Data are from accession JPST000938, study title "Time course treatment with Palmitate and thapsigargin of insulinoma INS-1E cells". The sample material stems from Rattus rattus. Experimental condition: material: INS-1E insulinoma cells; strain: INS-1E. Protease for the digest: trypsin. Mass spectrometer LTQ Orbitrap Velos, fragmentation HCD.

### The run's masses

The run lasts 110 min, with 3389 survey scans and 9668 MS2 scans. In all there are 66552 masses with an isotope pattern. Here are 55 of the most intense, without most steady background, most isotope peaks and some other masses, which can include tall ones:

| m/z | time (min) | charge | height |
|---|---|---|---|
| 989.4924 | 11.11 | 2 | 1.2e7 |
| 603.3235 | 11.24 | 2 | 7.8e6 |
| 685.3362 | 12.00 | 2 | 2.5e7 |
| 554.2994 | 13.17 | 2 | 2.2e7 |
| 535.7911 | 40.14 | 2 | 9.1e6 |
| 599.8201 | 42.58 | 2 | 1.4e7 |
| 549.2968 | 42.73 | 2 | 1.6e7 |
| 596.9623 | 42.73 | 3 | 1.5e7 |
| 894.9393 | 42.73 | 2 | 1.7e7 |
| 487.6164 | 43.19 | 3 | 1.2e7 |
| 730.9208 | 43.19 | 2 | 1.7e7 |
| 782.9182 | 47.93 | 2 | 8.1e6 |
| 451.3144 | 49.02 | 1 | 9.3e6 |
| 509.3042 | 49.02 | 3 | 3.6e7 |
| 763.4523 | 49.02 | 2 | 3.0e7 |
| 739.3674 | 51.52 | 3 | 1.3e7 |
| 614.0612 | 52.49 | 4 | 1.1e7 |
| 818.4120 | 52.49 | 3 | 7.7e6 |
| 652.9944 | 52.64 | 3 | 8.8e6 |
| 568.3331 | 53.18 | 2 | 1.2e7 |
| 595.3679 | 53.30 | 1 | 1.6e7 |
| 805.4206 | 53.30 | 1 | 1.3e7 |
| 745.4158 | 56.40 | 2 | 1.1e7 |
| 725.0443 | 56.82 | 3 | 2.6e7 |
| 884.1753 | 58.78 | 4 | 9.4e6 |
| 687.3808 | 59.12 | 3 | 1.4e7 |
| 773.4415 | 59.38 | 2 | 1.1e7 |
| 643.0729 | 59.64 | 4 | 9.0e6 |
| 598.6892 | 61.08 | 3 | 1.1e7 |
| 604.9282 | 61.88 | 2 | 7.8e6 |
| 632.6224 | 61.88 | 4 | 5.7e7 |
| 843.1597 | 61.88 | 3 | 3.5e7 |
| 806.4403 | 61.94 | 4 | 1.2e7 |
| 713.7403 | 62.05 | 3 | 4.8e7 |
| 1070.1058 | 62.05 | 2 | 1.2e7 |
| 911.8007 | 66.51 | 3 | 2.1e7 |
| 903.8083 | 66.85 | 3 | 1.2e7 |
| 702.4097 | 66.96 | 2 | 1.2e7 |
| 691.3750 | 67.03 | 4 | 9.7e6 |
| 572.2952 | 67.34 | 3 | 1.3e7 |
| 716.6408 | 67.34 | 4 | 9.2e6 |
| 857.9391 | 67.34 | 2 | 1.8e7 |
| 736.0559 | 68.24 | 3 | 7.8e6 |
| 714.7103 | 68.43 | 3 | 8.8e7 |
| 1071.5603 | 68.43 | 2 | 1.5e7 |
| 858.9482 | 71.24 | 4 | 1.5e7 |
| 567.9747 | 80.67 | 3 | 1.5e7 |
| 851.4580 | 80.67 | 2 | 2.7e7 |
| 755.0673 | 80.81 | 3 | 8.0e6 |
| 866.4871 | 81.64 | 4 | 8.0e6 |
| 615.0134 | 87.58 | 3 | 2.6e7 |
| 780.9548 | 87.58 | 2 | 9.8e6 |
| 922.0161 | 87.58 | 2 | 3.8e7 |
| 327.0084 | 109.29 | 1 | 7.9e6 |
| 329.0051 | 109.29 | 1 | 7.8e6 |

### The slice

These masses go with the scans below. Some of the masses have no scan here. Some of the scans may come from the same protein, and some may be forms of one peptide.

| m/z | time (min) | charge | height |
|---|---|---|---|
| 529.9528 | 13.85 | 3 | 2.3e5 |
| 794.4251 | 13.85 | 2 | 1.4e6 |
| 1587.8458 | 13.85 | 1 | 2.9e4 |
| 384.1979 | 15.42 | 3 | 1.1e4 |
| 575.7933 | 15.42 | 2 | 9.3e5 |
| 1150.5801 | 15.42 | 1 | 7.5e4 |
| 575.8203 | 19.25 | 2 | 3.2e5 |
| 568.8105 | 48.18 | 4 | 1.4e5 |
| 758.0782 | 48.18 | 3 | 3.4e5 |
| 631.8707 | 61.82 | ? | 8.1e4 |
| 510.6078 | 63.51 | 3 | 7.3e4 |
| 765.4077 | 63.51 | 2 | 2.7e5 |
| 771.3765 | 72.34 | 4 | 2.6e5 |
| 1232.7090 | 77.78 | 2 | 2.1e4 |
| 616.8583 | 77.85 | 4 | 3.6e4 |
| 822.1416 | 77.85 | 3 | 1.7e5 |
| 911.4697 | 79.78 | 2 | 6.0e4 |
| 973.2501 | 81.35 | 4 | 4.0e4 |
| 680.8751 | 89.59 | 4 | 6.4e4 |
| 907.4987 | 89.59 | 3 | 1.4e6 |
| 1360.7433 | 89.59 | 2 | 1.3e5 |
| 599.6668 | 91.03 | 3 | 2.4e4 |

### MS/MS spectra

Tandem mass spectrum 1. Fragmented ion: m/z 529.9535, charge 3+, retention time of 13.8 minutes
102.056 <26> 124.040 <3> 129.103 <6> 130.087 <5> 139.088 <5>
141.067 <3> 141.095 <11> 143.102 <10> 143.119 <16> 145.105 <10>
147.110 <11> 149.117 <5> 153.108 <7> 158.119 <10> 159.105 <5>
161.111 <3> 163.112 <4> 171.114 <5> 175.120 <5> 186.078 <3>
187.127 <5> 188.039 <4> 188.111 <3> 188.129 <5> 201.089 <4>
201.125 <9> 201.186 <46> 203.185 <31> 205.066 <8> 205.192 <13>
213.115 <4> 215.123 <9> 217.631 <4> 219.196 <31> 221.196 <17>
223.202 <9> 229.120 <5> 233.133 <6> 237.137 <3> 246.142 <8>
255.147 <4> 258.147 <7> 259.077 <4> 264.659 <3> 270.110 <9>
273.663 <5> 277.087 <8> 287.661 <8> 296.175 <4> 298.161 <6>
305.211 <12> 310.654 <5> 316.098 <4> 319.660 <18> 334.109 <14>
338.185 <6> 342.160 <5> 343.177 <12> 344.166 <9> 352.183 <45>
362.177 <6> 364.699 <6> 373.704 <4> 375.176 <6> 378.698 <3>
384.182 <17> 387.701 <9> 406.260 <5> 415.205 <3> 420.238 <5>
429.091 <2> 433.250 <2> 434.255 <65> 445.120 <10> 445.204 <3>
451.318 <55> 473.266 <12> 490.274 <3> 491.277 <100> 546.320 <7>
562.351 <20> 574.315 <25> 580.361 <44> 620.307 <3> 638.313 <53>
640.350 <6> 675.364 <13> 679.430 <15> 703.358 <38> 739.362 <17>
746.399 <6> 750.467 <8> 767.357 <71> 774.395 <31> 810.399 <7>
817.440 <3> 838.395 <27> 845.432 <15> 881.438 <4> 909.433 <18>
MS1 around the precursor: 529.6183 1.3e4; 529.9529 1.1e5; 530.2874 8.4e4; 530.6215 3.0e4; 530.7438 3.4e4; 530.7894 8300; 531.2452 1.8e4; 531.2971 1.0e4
What each peak is: 451.318 = y1, 580.361 = y2, 679.430 = y3, 750.467 = y4, 434.255 = b1, 491.277 = b2, 638.313 = b3, 767.357 = b4, 838.395 = b5, 909.433 = b6, 562.351 = y2-H2O, 473.266 = b2-H2O, 574.315 = b3-CH4SO, 620.307 = b3-H2O, 703.358 = b4-CH4SO, 774.395 = b5-CH4SO, 845.432 = b6-CH4SO, 406.260 = a1, 739.362 = a4, 810.399 = a5, 881.438 = a6, 316.098 = int. GM(ox)E-H2O, 334.109 = int. GM(ox)E, 102.056 = immonium E, 305.211 = intact tag
Interpretation: (itraq8)-EGM(ox)EAAVEK(itraq8) [very high, 99%]
Source protein: 5'-3' exoribonuclease (Xrn2, A6K799, Rattus norvegicus)

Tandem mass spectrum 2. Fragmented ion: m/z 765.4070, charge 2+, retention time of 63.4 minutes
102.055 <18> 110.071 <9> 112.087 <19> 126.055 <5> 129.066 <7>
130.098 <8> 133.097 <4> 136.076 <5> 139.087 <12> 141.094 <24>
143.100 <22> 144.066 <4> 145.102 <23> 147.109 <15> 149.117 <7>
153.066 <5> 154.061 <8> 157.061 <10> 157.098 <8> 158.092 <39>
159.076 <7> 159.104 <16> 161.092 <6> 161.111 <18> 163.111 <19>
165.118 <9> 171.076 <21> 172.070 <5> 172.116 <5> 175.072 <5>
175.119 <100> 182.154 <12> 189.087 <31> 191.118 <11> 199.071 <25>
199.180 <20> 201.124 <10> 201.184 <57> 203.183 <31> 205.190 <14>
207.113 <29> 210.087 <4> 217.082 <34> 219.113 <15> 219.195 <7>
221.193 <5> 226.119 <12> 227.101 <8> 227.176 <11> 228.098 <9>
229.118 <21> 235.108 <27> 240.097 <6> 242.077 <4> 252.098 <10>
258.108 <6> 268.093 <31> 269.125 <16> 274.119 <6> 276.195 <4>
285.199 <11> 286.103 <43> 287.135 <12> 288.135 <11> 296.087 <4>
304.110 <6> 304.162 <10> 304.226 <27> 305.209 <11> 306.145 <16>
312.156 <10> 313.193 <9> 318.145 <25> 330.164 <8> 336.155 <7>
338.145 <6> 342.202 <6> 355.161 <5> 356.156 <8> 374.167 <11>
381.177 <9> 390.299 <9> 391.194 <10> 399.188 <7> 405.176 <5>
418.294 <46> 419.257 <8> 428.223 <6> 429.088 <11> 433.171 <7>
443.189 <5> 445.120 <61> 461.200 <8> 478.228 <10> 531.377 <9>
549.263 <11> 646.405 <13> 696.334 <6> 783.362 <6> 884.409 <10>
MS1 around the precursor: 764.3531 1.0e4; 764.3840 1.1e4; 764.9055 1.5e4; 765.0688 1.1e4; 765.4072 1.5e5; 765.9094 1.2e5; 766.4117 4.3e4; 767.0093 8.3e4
What each peak is: 175.119 = y1, 304.162 = y2, 391.194 = y3, 478.228 = y4, 549.263 = y5, 696.334 = y6, 783.362 = y7, 884.409 = y8, 418.294 = b1, 531.377 = b2, 646.405 = b3, 158.092 = y1-NH3, 287.135 = y2-NH3, 374.167 = y3-NH3, 461.200 = y4-NH3, 390.299 = a1, 286.103 = int. DTS-H2O, 288.135 = int. SFA-H2O, 304.110 = int. DTS, 306.145 = int. SFA, 312.156 = int. LDT-H2O, 318.145 = int. TSF-H2O, 330.164 = int. LDT, 336.155 = int. TSF, 102.055 = immonium E, 112.087 = immonium R-NH3, 305.209 = intact tag
Interpretation: (itraq8)-LLDTSFASSER [very high, 99%]
Source protein: Protein bassoon (Bsn, O88778, Rattus norvegicus)

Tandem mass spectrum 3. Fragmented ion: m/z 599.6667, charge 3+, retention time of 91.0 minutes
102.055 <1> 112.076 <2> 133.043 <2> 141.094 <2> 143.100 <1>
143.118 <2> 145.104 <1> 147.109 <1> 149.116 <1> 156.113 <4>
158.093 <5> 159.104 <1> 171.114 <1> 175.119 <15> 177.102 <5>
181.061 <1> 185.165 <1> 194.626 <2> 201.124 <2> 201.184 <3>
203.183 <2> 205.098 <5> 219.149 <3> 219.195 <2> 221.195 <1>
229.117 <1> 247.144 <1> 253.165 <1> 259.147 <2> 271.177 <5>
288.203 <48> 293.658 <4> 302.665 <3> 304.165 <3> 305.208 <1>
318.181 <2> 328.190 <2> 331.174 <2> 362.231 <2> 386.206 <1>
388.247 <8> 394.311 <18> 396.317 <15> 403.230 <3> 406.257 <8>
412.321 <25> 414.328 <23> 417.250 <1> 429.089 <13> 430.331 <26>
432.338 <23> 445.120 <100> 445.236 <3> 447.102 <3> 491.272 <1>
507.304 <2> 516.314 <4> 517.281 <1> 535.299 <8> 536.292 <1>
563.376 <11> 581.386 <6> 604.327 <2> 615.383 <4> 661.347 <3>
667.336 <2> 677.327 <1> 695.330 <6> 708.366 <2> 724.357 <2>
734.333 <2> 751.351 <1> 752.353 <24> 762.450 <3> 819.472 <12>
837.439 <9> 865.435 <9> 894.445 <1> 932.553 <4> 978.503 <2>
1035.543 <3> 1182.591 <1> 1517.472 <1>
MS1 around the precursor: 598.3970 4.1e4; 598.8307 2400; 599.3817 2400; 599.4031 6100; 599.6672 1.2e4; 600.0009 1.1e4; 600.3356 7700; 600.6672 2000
What each peak is: 175.119 = y1, 288.203 = y2, 403.230 = y3, 516.314 = y4, 615.383 = y5, 762.450 = y6, 819.472 = y7, 932.553 = y8, 406.257 = b1, 535.299 = b2, 695.330 = b3, 752.353 = b4, 865.435 = b5, 1035.543 = b7, 158.093 = y1-NH3, 271.177 = y2-NH3, 386.206 = y3-NH3, 677.327 = b3-H2O, 734.333 = b4-H2O, 507.304 = a2, 667.336 = a3, 724.357 = a4, 837.439 = a5, 304.165 = int. GFV, 318.181 = int. LGF, 328.190 = int. VLD, 417.250 = int. LGFV, 102.055 = immonium E, 133.043 = immonium C(cam), 305.208 = intact tag
Interpretation: (itraq8)-TEC(cam)GLLGFVLDLR [very high, 99%]
Source protein: Plasma membrane calcium-transporting ATPase 2 (Atp2b2, P11506, Rattus norvegicus)

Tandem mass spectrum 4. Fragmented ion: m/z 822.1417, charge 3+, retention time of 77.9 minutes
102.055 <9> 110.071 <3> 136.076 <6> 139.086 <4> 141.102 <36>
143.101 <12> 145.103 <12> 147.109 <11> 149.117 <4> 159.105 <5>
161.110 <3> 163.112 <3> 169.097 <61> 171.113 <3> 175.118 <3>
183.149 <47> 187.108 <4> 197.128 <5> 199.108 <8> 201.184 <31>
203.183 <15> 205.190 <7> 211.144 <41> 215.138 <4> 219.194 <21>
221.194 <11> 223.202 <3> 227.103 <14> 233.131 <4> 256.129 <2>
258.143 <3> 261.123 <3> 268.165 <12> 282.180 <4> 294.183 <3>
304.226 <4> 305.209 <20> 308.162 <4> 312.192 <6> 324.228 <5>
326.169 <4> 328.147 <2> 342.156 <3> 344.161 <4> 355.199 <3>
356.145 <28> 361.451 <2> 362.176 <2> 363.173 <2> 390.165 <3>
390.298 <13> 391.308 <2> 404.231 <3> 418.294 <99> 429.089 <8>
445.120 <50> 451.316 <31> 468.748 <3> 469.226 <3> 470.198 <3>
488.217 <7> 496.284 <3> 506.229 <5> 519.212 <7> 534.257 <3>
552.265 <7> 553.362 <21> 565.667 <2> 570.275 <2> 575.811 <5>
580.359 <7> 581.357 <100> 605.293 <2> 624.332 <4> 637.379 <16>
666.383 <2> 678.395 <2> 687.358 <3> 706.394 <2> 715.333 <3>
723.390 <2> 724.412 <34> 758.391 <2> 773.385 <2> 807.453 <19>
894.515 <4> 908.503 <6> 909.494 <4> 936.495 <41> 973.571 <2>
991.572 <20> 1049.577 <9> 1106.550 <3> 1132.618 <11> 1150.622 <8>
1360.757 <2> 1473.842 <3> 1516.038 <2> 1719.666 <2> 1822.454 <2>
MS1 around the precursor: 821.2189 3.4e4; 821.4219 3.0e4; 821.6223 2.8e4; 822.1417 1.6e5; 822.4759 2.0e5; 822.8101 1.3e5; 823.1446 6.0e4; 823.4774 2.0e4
What each peak is: 451.316 = y1, 580.359 = y2, 637.379 = y3, 724.412 = y4, 894.515 = y6, 991.572 = y7, 496.284 = y7^2, 418.294 = b1, 581.357 = b2, 807.453 = b4, 936.495 = b5, 1049.577 = b6, 1150.622 = b7, 1360.757 = b9, 1473.842 = b10, 706.394 = y4-H2O, 1132.618 = b7-H2O, 390.298 = a1, 553.362 = a2, 908.503 = a5, 141.102 = int. PA-CO, 169.097 = int. PA, 171.113 = int. AV, 183.149 = int. PL-CO, 187.108 = int. VS, 197.128 = int. IT-H2O, 199.108 = int. TP, 211.144 = int. PL, 215.138 = int. IT, 227.103 = int. PE, 233.131 = int. YP-CO, 258.143 = int. AVS, 261.123 = int. YP, 268.165 = int. PAV, 282.180 = int. LPA, 294.183 = int. ITP-H2O, 312.192 = int. ITP, 324.228 = int. PLL, 355.199 = int. PAVS, 356.145 = int. PEE, 390.165 = int. YPE, 469.226 = int. PEEI, 519.212 = int. YPEE, 570.275 = int. PEEIT, 102.055 = immonium E, 136.076 = immonium Y, 305.209 = intact tag, 909.494 = a5+i
Interpretation: (itraq8)-IYPEEITPLLPAVSGEK(itraq8) [very high, 99%]
Source protein: Ral GTPase-activating protein subunit alpha-2 (Ralgapa2, P86411, Rattus norvegicus)

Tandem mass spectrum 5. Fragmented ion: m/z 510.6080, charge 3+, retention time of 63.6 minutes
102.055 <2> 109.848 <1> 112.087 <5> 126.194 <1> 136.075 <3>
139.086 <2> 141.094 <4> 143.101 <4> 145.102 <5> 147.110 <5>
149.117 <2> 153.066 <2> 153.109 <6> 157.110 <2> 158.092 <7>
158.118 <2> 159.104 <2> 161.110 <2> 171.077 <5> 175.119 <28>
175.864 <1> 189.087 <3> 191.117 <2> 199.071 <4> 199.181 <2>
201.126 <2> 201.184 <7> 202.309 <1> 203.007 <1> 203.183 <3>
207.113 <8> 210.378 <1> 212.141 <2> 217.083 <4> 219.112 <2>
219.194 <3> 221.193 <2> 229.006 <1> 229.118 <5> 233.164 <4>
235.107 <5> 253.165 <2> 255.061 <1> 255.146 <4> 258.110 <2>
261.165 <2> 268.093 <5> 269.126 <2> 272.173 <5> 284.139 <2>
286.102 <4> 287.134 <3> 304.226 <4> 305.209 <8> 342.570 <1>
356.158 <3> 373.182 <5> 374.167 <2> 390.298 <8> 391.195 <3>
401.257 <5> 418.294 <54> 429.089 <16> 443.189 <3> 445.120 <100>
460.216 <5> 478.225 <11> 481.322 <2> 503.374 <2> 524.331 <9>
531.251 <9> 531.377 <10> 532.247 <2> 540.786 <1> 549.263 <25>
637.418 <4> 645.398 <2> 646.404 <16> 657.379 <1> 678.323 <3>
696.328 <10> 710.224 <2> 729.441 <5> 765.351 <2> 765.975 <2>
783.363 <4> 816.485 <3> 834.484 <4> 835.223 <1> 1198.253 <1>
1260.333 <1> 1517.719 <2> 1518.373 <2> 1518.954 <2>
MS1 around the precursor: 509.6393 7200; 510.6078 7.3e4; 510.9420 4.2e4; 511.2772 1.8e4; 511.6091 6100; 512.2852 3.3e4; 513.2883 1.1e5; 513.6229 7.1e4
Same neutral mass as scan 2, at another charge and at about the same time. The peaks in common include that scan's b2, b3, y1, y3, y4, y5, y6 and y7.
What each peak is: 175.119 = y1, 391.195 = y3, 478.225 = y4, 549.263 = y5, 696.328 = y6, 783.363 = y7, 418.294 = b1, 531.377 = b2, 646.404 = b3, 834.484 = b5, 157.110 = y1-H2O, 158.092 = y1-NH3, 287.134 = y2-NH3, 373.182 = y3-H2O, 374.167 = y3-NH3, 460.216 = y4-H2O, 531.251 = y5-H2O, 678.323 = y6-H2O, 765.351 = y7-H2O, 729.441 = b4-H2O, 816.485 = b5-H2O, 390.298 = a1, 503.374 = a2, 171.077 = int. TS-H2O, 189.087 = int. TS, 191.117 = int. FA-CO, 199.071 = int. DT-H2O, 201.126 = int. LD-CO, 207.113 = int. SF-CO, 217.083 = int. DT, 219.112 = int. FA, 229.118 = int. LD, 235.107 = int. SF, 102.055 = immonium E, 112.087 = immonium R-NH3, 305.209 = intact tag, 532.247 = y5-H2O+i
Interpretation: (itraq8)-LLDTSFASSER [very high, 99%]
Source protein: Protein bassoon (Bsn, O88778, Rattus norvegicus)

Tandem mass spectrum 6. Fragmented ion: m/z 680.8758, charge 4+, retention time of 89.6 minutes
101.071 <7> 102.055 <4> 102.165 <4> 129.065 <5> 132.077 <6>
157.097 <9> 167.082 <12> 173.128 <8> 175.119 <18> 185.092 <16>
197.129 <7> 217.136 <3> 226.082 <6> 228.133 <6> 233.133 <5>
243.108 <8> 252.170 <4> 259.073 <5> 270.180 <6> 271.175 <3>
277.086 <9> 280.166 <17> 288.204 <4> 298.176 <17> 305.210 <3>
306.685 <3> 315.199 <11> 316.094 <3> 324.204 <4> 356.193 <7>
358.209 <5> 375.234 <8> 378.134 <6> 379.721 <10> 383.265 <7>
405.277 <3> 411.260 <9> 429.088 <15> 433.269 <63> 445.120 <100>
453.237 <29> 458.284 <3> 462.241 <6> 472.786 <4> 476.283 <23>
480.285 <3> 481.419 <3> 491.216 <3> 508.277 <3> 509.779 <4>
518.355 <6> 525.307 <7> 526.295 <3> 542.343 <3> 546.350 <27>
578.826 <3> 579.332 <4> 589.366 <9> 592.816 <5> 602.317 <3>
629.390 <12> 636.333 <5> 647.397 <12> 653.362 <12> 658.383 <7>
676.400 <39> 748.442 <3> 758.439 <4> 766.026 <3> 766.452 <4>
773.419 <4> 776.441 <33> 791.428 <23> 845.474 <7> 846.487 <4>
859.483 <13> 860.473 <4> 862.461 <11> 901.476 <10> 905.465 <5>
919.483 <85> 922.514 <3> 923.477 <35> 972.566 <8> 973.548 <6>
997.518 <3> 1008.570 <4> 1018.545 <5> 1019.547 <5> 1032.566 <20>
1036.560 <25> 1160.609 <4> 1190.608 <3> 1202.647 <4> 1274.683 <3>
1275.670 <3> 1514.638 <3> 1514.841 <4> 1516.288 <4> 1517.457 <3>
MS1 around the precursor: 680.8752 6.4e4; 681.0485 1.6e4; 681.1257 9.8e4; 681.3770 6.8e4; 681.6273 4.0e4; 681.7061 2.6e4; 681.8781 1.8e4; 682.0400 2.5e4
What each peak is: 175.119 = y1, 288.204 = y2, 375.234 = y3, 476.283 = y4, 589.366 = y5, 676.400 = y6, 791.428 = y7, 862.461 = y8, 919.483 = y9, 1032.566 = y10, 1160.609 = y11, 1274.683 = y12, 433.269 = b1, 546.350 = b2, 647.397 = b3, 776.441 = b4, 923.477 = b5, 1036.560 = b6, 271.175 = y2-NH3, 358.209 = y3-NH3, 658.383 = y6-H2O, 773.419 = y7-H2O, 901.476 = y9-H2O, 508.277 = y10-NH3^2, 629.390 = b3-H2O, 758.439 = b4-H2O, 859.483 = b5-CH4SO, 905.465 = b5-H2O, 972.566 = b6-CH4SO, 1018.545 = b6-H2O, 1019.547 = b6-NH3, 1202.647 = b8-H2O, 405.277 = a1, 518.355 = a2, 748.442 = a4, 1008.570 = a6, 129.065 = int. GA, 157.097 = int. PS-CO, 167.082 = int. PS-H2O, 185.092 = int. PS, 228.133 = int. LN, 243.108 = int. NQ, 259.073 = int. EM(ox)-H2O, 277.086 = int. EM(ox), 280.166 = int. LPS-H2O, 298.176 = int. LPS, 356.193 = int. LNQ, 378.134 = int. TEM(ox), 411.260 = int. LPSI, 491.216 = int. LTEM(ox), 525.307 = int. PSILN, 653.362 = int. PSILNQ, 101.071 = immonium Q, 102.055 = immonium E, 305.210 = intact tag, 860.473 = b5-CH4SO+i, 1275.670 = y12+i
Interpretation: (itraq8)-QLTEM(ox)LPSILNQLGADSLTSLR [very high, 99%]
Source protein: Transcription factor BTF3 (Btf3, A6I541, Rattus norvegicus)

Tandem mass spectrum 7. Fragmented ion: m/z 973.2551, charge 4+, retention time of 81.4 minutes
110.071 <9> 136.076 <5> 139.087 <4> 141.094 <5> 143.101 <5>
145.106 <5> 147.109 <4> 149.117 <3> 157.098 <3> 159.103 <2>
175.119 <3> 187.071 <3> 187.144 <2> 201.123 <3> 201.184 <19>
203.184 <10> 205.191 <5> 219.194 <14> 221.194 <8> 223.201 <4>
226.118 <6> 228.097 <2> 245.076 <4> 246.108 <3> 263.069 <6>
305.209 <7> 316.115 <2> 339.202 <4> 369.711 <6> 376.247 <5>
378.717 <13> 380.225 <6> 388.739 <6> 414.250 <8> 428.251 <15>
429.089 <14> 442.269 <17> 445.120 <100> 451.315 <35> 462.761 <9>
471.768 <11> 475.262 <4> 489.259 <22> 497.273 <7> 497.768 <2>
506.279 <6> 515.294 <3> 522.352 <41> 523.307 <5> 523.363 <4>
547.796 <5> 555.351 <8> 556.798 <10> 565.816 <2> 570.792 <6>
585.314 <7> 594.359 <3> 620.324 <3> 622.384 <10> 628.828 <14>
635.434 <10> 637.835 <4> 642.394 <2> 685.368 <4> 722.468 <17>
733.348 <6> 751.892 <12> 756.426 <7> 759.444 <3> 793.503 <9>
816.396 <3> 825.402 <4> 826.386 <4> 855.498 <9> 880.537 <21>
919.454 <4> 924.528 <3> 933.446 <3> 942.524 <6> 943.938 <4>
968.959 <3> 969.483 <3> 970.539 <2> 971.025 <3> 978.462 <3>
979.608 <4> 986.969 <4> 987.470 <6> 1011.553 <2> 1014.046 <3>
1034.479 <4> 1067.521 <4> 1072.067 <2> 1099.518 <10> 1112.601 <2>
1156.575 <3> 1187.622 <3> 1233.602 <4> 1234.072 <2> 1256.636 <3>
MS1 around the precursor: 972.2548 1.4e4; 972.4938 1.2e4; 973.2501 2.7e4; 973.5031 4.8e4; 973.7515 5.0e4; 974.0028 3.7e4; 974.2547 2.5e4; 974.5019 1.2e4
What each peak is: 451.315 = y1, 522.352 = y2, 635.434 = y3, 722.468 = y4, 793.503 = y5, 880.537 = y6, 979.608 = y7, 442.269 = b1, 555.351 = b2, 642.394 = b3, 756.426 = b4, 378.717 = b4^2, 855.498 = b5, 428.251 = b5^2, 942.524 = b6, 471.768 = b6^2, 565.816 = b8^2, 1187.622 = b9, 637.835 = b10^2, 751.892 = b12^2, 825.402 = b13^2, 986.969 = b16^2, 1099.518 = b18^2, 388.739 = y5-NH3^2, 369.711 = b4-H2O^2, 924.528 = b6-H2O, 462.761 = b6-H2O^2, 1011.553 = b7-H2O, 506.279 = b7-H2O^2, 1112.601 = b8-H2O, 556.798 = b8-H2O^2, 585.314 = b9-H2O^2, 1256.636 = b10-H2O, 628.828 = b10-H2O^2, 685.368 = b11-H2O^2, 816.396 = b13-H2O^2, 978.462 = b16-NH3^2, 1233.602 = b21-NH3^2, 187.071 = int. AD, 201.123 = int. LS, 226.118 = int. PQ, 228.097 = int. STG-H2O, 245.076 = int. DE, 246.108 = int. STG, 263.069 = int. DM(ox), 316.115 = int. ADE, 339.202 = int. PQL, 110.071 = immonium H, 305.209 = intact tag, 523.363 = y2+i, 987.470 = b16^2+i
Interpretation: (itraq8)-HLSNVSSTGSIDM(ox)VDSPQLATLADEVSASLAK(itraq8) and a sodium ion in place of a proton (+21.982 Da), position not fixed by the fragments [high, 90%]
Source protein: Microtubule-associated protein tau (Mapt, P19332, Rattus norvegicus)

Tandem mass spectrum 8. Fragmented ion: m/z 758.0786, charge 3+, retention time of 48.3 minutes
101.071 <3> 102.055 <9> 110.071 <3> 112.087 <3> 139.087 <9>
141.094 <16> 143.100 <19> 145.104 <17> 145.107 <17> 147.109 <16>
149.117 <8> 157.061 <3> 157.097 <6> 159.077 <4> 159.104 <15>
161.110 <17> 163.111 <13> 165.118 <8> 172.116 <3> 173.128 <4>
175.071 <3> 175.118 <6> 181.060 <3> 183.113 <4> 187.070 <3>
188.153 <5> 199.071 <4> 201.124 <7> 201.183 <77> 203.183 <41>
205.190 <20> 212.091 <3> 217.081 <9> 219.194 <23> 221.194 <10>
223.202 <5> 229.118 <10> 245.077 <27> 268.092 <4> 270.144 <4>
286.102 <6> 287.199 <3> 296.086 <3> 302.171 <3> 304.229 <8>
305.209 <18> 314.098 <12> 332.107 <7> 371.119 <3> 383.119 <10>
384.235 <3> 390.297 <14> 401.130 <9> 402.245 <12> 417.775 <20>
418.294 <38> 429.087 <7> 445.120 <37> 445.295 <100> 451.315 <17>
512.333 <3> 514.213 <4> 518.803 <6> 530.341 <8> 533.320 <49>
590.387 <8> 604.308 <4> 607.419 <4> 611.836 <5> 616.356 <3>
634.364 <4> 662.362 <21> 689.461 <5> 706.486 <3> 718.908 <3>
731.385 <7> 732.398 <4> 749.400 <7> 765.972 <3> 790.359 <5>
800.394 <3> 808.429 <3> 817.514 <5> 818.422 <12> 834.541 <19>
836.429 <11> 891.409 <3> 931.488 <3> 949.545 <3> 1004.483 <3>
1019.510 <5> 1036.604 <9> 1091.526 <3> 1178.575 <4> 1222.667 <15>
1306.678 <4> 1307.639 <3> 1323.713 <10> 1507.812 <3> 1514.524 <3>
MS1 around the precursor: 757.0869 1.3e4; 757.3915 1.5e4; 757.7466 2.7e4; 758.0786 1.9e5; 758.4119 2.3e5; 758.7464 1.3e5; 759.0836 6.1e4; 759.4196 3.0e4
What each peak is: 451.315 = y1, 607.419 = y2, 706.486 = y3, 834.541 = y4, 417.775 = y4^2, 1036.604 = y6, 518.803 = y6^2, 1222.667 = y8, 611.836 = y8^2, 1323.713 = y9, 718.908 = y10^2, 418.294 = b1, 533.320 = b2, 662.362 = b3, 749.400 = b4, 836.429 = b5, 590.387 = y2-NH3, 689.461 = y3-NH3, 817.514 = y4-NH3, 1306.678 = y9-NH3, 731.385 = b4-H2O, 818.422 = b5-H2O, 931.488 = b6-H2O, 390.297 = a1, 634.364 = a3, 808.429 = a5, 302.171 = int. SLT, 314.098 = int. DES-H2O, 332.107 = int. DES, 384.235 = int. QVR, 101.071 = immonium Q, 102.055 = immonium E, 112.087 = immonium R-NH3, 305.209 = intact tag, 732.398 = b4-H2O+i
Interpretation: (itraq8)-IDESSLTGESDQVRK(itraq8) [very high, 99%]
Source protein: Plasma membrane calcium-transporting ATPase 2 (Atp2b2, P11506, Rattus norvegicus)

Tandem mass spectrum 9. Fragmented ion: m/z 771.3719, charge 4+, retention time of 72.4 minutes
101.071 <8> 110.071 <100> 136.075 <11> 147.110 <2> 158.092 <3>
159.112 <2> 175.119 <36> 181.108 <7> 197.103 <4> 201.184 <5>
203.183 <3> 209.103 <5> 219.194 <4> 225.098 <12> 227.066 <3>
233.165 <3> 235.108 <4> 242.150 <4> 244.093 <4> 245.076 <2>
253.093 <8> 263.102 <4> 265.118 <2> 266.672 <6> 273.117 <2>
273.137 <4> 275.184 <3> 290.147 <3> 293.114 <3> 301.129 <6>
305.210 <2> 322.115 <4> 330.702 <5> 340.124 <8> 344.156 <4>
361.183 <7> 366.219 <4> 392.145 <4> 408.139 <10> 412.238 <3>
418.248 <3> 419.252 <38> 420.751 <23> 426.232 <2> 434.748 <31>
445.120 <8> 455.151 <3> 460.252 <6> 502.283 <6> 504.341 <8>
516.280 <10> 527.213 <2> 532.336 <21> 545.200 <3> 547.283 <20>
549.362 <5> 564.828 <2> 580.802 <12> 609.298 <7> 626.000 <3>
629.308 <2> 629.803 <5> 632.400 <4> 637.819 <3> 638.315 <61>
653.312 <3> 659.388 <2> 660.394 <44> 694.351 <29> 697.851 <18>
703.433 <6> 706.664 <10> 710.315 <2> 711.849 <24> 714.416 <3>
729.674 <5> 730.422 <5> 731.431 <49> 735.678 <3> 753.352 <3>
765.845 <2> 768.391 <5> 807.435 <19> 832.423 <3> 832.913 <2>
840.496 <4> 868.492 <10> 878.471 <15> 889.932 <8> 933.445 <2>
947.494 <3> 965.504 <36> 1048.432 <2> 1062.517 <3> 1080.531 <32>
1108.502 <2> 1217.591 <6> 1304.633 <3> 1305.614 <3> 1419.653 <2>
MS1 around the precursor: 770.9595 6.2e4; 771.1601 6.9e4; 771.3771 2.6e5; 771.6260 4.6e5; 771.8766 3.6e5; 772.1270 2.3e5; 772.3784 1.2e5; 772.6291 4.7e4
What each peak is: 175.119 = y1, 290.147 = y2, 361.183 = y3, 460.252 = y4, 547.283 = y5, 694.351 = y6, 807.435 = y7, 878.471 = y8, 965.504 = y9, 1080.531 = y10, 1217.591 = y11, 609.298 = y11^2, 1304.633 = y12, 1419.653 = y13, 419.252 = b1, 532.336 = b2, 660.394 = b3, 731.431 = b4, 868.492 = b5, 434.748 = b5^2, 516.280 = b6^2, 580.802 = b7^2, 638.315 = b8^2, 711.849 = b9^2, 768.391 = b10^2, 832.423 = b11^2, 889.932 = b12^2, 933.445 = b13^2, 706.664 = b15^3, 735.678 = b16^3, 158.092 = y1-NH3, 273.117 = y2-NH3, 344.156 = y3-NH3, 947.494 = y9-H2O, 1062.517 = y10-H2O, 765.845 = y14-NH3^2, 714.416 = b4-NH3, 426.232 = b5-NH3^2, 629.308 = b8-H2O^2, 629.803 = b8-NH3^2, 504.341 = a2, 632.400 = a3, 703.433 = a4, 840.496 = a5, 181.108 = int. AH-CO, 197.103 = int. SH-CO, 209.103 = int. AH, 225.098 = int. SH, 227.066 = int. ED-H2O, 235.108 = int. FS, 242.150 = int. LQ, 244.093 = int. QD, 245.076 = int. ED, 253.093 = int. HD, 263.102 = int. DF, 265.118 = int. YE-CO, 273.137 = int. HY-CO, 293.114 = int. YE, 301.129 = int. HY, 322.115 = int. DSH-H2O, 340.124 = int. DSH, 392.145 = int. EDF, 408.139 = int. YED, 455.151 = int. DSHD, 545.200 = int. HYED, 101.071 = immonium Q, 110.071 = immonium H, 136.075 = immonium Y, 305.210 = intact tag, 832.913 = b11^2+i
Interpretation: (itraq8)-NLQAHYEDFLQDSHDSALFSVADR [very high, 99%]
Source protein: Microtubule-actin cross-linking factor 1 (Macf1, D3ZHV2, Rattus norvegicus)

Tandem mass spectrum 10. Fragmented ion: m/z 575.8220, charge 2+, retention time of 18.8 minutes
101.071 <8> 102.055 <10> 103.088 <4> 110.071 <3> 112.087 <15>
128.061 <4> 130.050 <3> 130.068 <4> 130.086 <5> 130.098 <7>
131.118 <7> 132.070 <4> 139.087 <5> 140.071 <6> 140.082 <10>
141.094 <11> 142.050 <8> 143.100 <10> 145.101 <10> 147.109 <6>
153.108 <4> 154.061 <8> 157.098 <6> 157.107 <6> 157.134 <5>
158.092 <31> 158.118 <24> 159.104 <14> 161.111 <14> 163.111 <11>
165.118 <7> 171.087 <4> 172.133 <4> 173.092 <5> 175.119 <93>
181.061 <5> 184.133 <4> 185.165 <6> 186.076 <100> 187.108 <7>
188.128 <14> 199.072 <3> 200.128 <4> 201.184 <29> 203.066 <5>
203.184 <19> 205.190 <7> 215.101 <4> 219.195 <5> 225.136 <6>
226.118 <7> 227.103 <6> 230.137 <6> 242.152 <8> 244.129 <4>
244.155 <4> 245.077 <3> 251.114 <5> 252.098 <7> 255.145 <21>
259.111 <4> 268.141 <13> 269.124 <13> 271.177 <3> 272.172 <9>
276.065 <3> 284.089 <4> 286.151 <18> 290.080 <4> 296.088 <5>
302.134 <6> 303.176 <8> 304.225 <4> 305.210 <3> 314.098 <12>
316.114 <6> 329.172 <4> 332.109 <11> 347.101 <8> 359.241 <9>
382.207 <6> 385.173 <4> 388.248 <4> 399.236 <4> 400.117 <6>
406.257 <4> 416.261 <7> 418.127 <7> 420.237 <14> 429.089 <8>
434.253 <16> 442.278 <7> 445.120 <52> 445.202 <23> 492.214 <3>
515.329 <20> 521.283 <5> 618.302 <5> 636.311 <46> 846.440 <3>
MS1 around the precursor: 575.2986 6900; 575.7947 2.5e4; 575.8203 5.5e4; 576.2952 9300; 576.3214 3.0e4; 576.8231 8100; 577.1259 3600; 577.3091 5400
What each peak is: 175.119 = y1, 303.176 = y2, 416.261 = y3, 515.329 = y4, 434.253 = b1, 521.283 = b2, 636.311 = b3, 157.107 = y1-H2O, 158.092 = y1-NH3, 286.151 = y2-NH3, 399.236 = y3-NH3, 618.302 = b3-H2O, 406.257 = a1, 302.134 = int. SDV, 101.071 = immonium Q, 102.055 = immonium E, 112.087 = immonium R-NH3, 305.210 = intact tag
Interpretation: (itraq8)-ESDVLQR [very high, 99%]
Source protein: Peripheral plasma membrane protein CASK (Cask, Q62915, Rattus norvegicus)

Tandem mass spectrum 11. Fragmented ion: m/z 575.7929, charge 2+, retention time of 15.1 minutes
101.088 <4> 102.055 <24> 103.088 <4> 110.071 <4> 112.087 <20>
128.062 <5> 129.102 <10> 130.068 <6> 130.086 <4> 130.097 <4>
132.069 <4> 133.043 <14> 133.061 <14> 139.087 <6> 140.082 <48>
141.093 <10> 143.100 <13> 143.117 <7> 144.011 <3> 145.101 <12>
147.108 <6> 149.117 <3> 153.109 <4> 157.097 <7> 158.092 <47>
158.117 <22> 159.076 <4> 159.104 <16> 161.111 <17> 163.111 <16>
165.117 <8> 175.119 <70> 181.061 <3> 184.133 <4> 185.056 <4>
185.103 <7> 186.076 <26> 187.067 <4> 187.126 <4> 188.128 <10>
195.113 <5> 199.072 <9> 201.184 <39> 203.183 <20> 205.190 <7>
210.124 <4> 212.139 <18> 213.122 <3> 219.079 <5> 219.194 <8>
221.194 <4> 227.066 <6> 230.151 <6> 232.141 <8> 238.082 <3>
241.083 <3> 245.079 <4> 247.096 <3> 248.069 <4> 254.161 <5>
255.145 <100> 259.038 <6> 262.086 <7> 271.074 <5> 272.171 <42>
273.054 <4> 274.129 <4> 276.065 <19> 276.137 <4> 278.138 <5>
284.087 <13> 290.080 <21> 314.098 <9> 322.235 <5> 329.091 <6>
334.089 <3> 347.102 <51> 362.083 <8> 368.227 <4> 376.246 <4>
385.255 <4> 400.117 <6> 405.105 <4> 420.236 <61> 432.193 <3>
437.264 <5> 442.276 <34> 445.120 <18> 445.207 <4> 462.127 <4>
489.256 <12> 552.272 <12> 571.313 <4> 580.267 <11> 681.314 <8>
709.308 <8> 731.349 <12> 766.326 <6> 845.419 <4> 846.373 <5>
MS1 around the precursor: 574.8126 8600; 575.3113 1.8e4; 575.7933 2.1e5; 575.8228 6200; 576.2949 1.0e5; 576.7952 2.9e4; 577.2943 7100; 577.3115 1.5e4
What each peak is: 175.119 = y1, 272.171 = y2, 385.255 = y3, 442.276 = y4, 571.313 = y5, 731.349 = y6, 420.236 = b1, 580.267 = b2, 709.308 = b3, 766.326 = b4, 158.092 = y1-NH3, 254.161 = y2-H2O, 255.145 = y2-NH3, 368.227 = y3-NH3, 552.272 = a2, 681.314 = a3, 329.091 = int. C(cam)EG-H2O, 347.102 = int. C(cam)EG, 102.055 = immonium E, 112.087 = immonium R-NH3, 133.043 = immonium C(cam)
Interpretation: (itraq8)-DC(cam)EGLPR [very high, 99%]
Source protein: 5'-3' exoribonuclease (Xrn2, A6K799, Rattus norvegicus)

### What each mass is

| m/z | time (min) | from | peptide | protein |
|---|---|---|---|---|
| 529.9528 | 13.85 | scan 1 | (itraq8)-EGM(ox)EAAVEK(itraq8) | Xrn2 |
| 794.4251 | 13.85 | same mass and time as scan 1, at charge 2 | (itraq8)-EGM(ox)EAAVEK(itraq8) | Xrn2 |
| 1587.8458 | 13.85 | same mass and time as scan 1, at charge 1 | (itraq8)-EGM(ox)EAAVEK(itraq8) | Xrn2 |
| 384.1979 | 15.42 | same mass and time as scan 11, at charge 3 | (itraq8)-DC(cam)EGLPR | Xrn2 |
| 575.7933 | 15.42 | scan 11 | (itraq8)-DC(cam)EGLPR | Xrn2 |
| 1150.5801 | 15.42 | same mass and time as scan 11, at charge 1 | (itraq8)-DC(cam)EGLPR | Xrn2 |
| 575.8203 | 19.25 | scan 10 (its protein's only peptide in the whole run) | (itraq8)-ESDVLQR | Cask (rests on one peptide) |
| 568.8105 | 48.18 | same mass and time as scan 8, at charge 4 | (itraq8)-IDESSLTGESDQVRK(itraq8) | Atp2b2 |
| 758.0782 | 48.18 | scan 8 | (itraq8)-IDESSLTGESDQVRK(itraq8) | Atp2b2 |
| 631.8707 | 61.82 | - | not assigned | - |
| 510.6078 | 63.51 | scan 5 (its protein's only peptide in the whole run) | (itraq8)-LLDTSFASSER | Bsn (rests on one peptide) |
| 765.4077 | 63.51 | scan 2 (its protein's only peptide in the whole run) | (itraq8)-LLDTSFASSER | Bsn (rests on one peptide) |
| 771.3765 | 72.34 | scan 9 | (itraq8)-NLQAHYEDFLQDSHDSALFSVADR | Macf1 |
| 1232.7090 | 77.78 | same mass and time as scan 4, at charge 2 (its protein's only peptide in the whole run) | (itraq8)-IYPEEITPLLPAVSGEK(itraq8) | Ralgapa2 (rests on one peptide) |
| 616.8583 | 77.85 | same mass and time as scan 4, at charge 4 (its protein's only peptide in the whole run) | (itraq8)-IYPEEITPLLPAVSGEK(itraq8) | Ralgapa2 (rests on one peptide) |
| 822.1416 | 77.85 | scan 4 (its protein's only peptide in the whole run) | (itraq8)-IYPEEITPLLPAVSGEK(itraq8) | Ralgapa2 (rests on one peptide) |
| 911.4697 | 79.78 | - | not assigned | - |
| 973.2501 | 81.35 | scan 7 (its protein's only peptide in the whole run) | (itraq8)-HLSNVSSTGSIDM(ox)VDSPQLATLADEVSASLAK(itraq8) with a sodium ion in place of a proton (+21.982 Da) (unlocalised) | Mapt (rests on one peptide) |
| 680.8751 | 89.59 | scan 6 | (itraq8)-QLTEM(ox)LPSILNQLGADSLTSLR | Btf3 |
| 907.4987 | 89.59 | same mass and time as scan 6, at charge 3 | (itraq8)-QLTEM(ox)LPSILNQLGADSLTSLR | Btf3 |
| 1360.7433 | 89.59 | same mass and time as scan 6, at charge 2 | (itraq8)-QLTEM(ox)LPSILNQLGADSLTSLR | Btf3 |
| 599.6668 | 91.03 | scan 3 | (itraq8)-TEC(cam)GLLGFVLDLR | Atp2b2 |

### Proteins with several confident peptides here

- Scans 1 and 11: 2 peptides of 5'-3' exoribonuclease (Xrn2, A6K799, Rattus norvegicus). These scans cover residues 124-132 and 275-281 of its 951 residues.
- Scans 3 and 8: 2 peptides of Plasma membrane calcium-transporting ATPase 2 (Atp2b2, P11506, Rattus norvegicus). These scans cover residues 236-250 and 569-581 of its 1243 residues.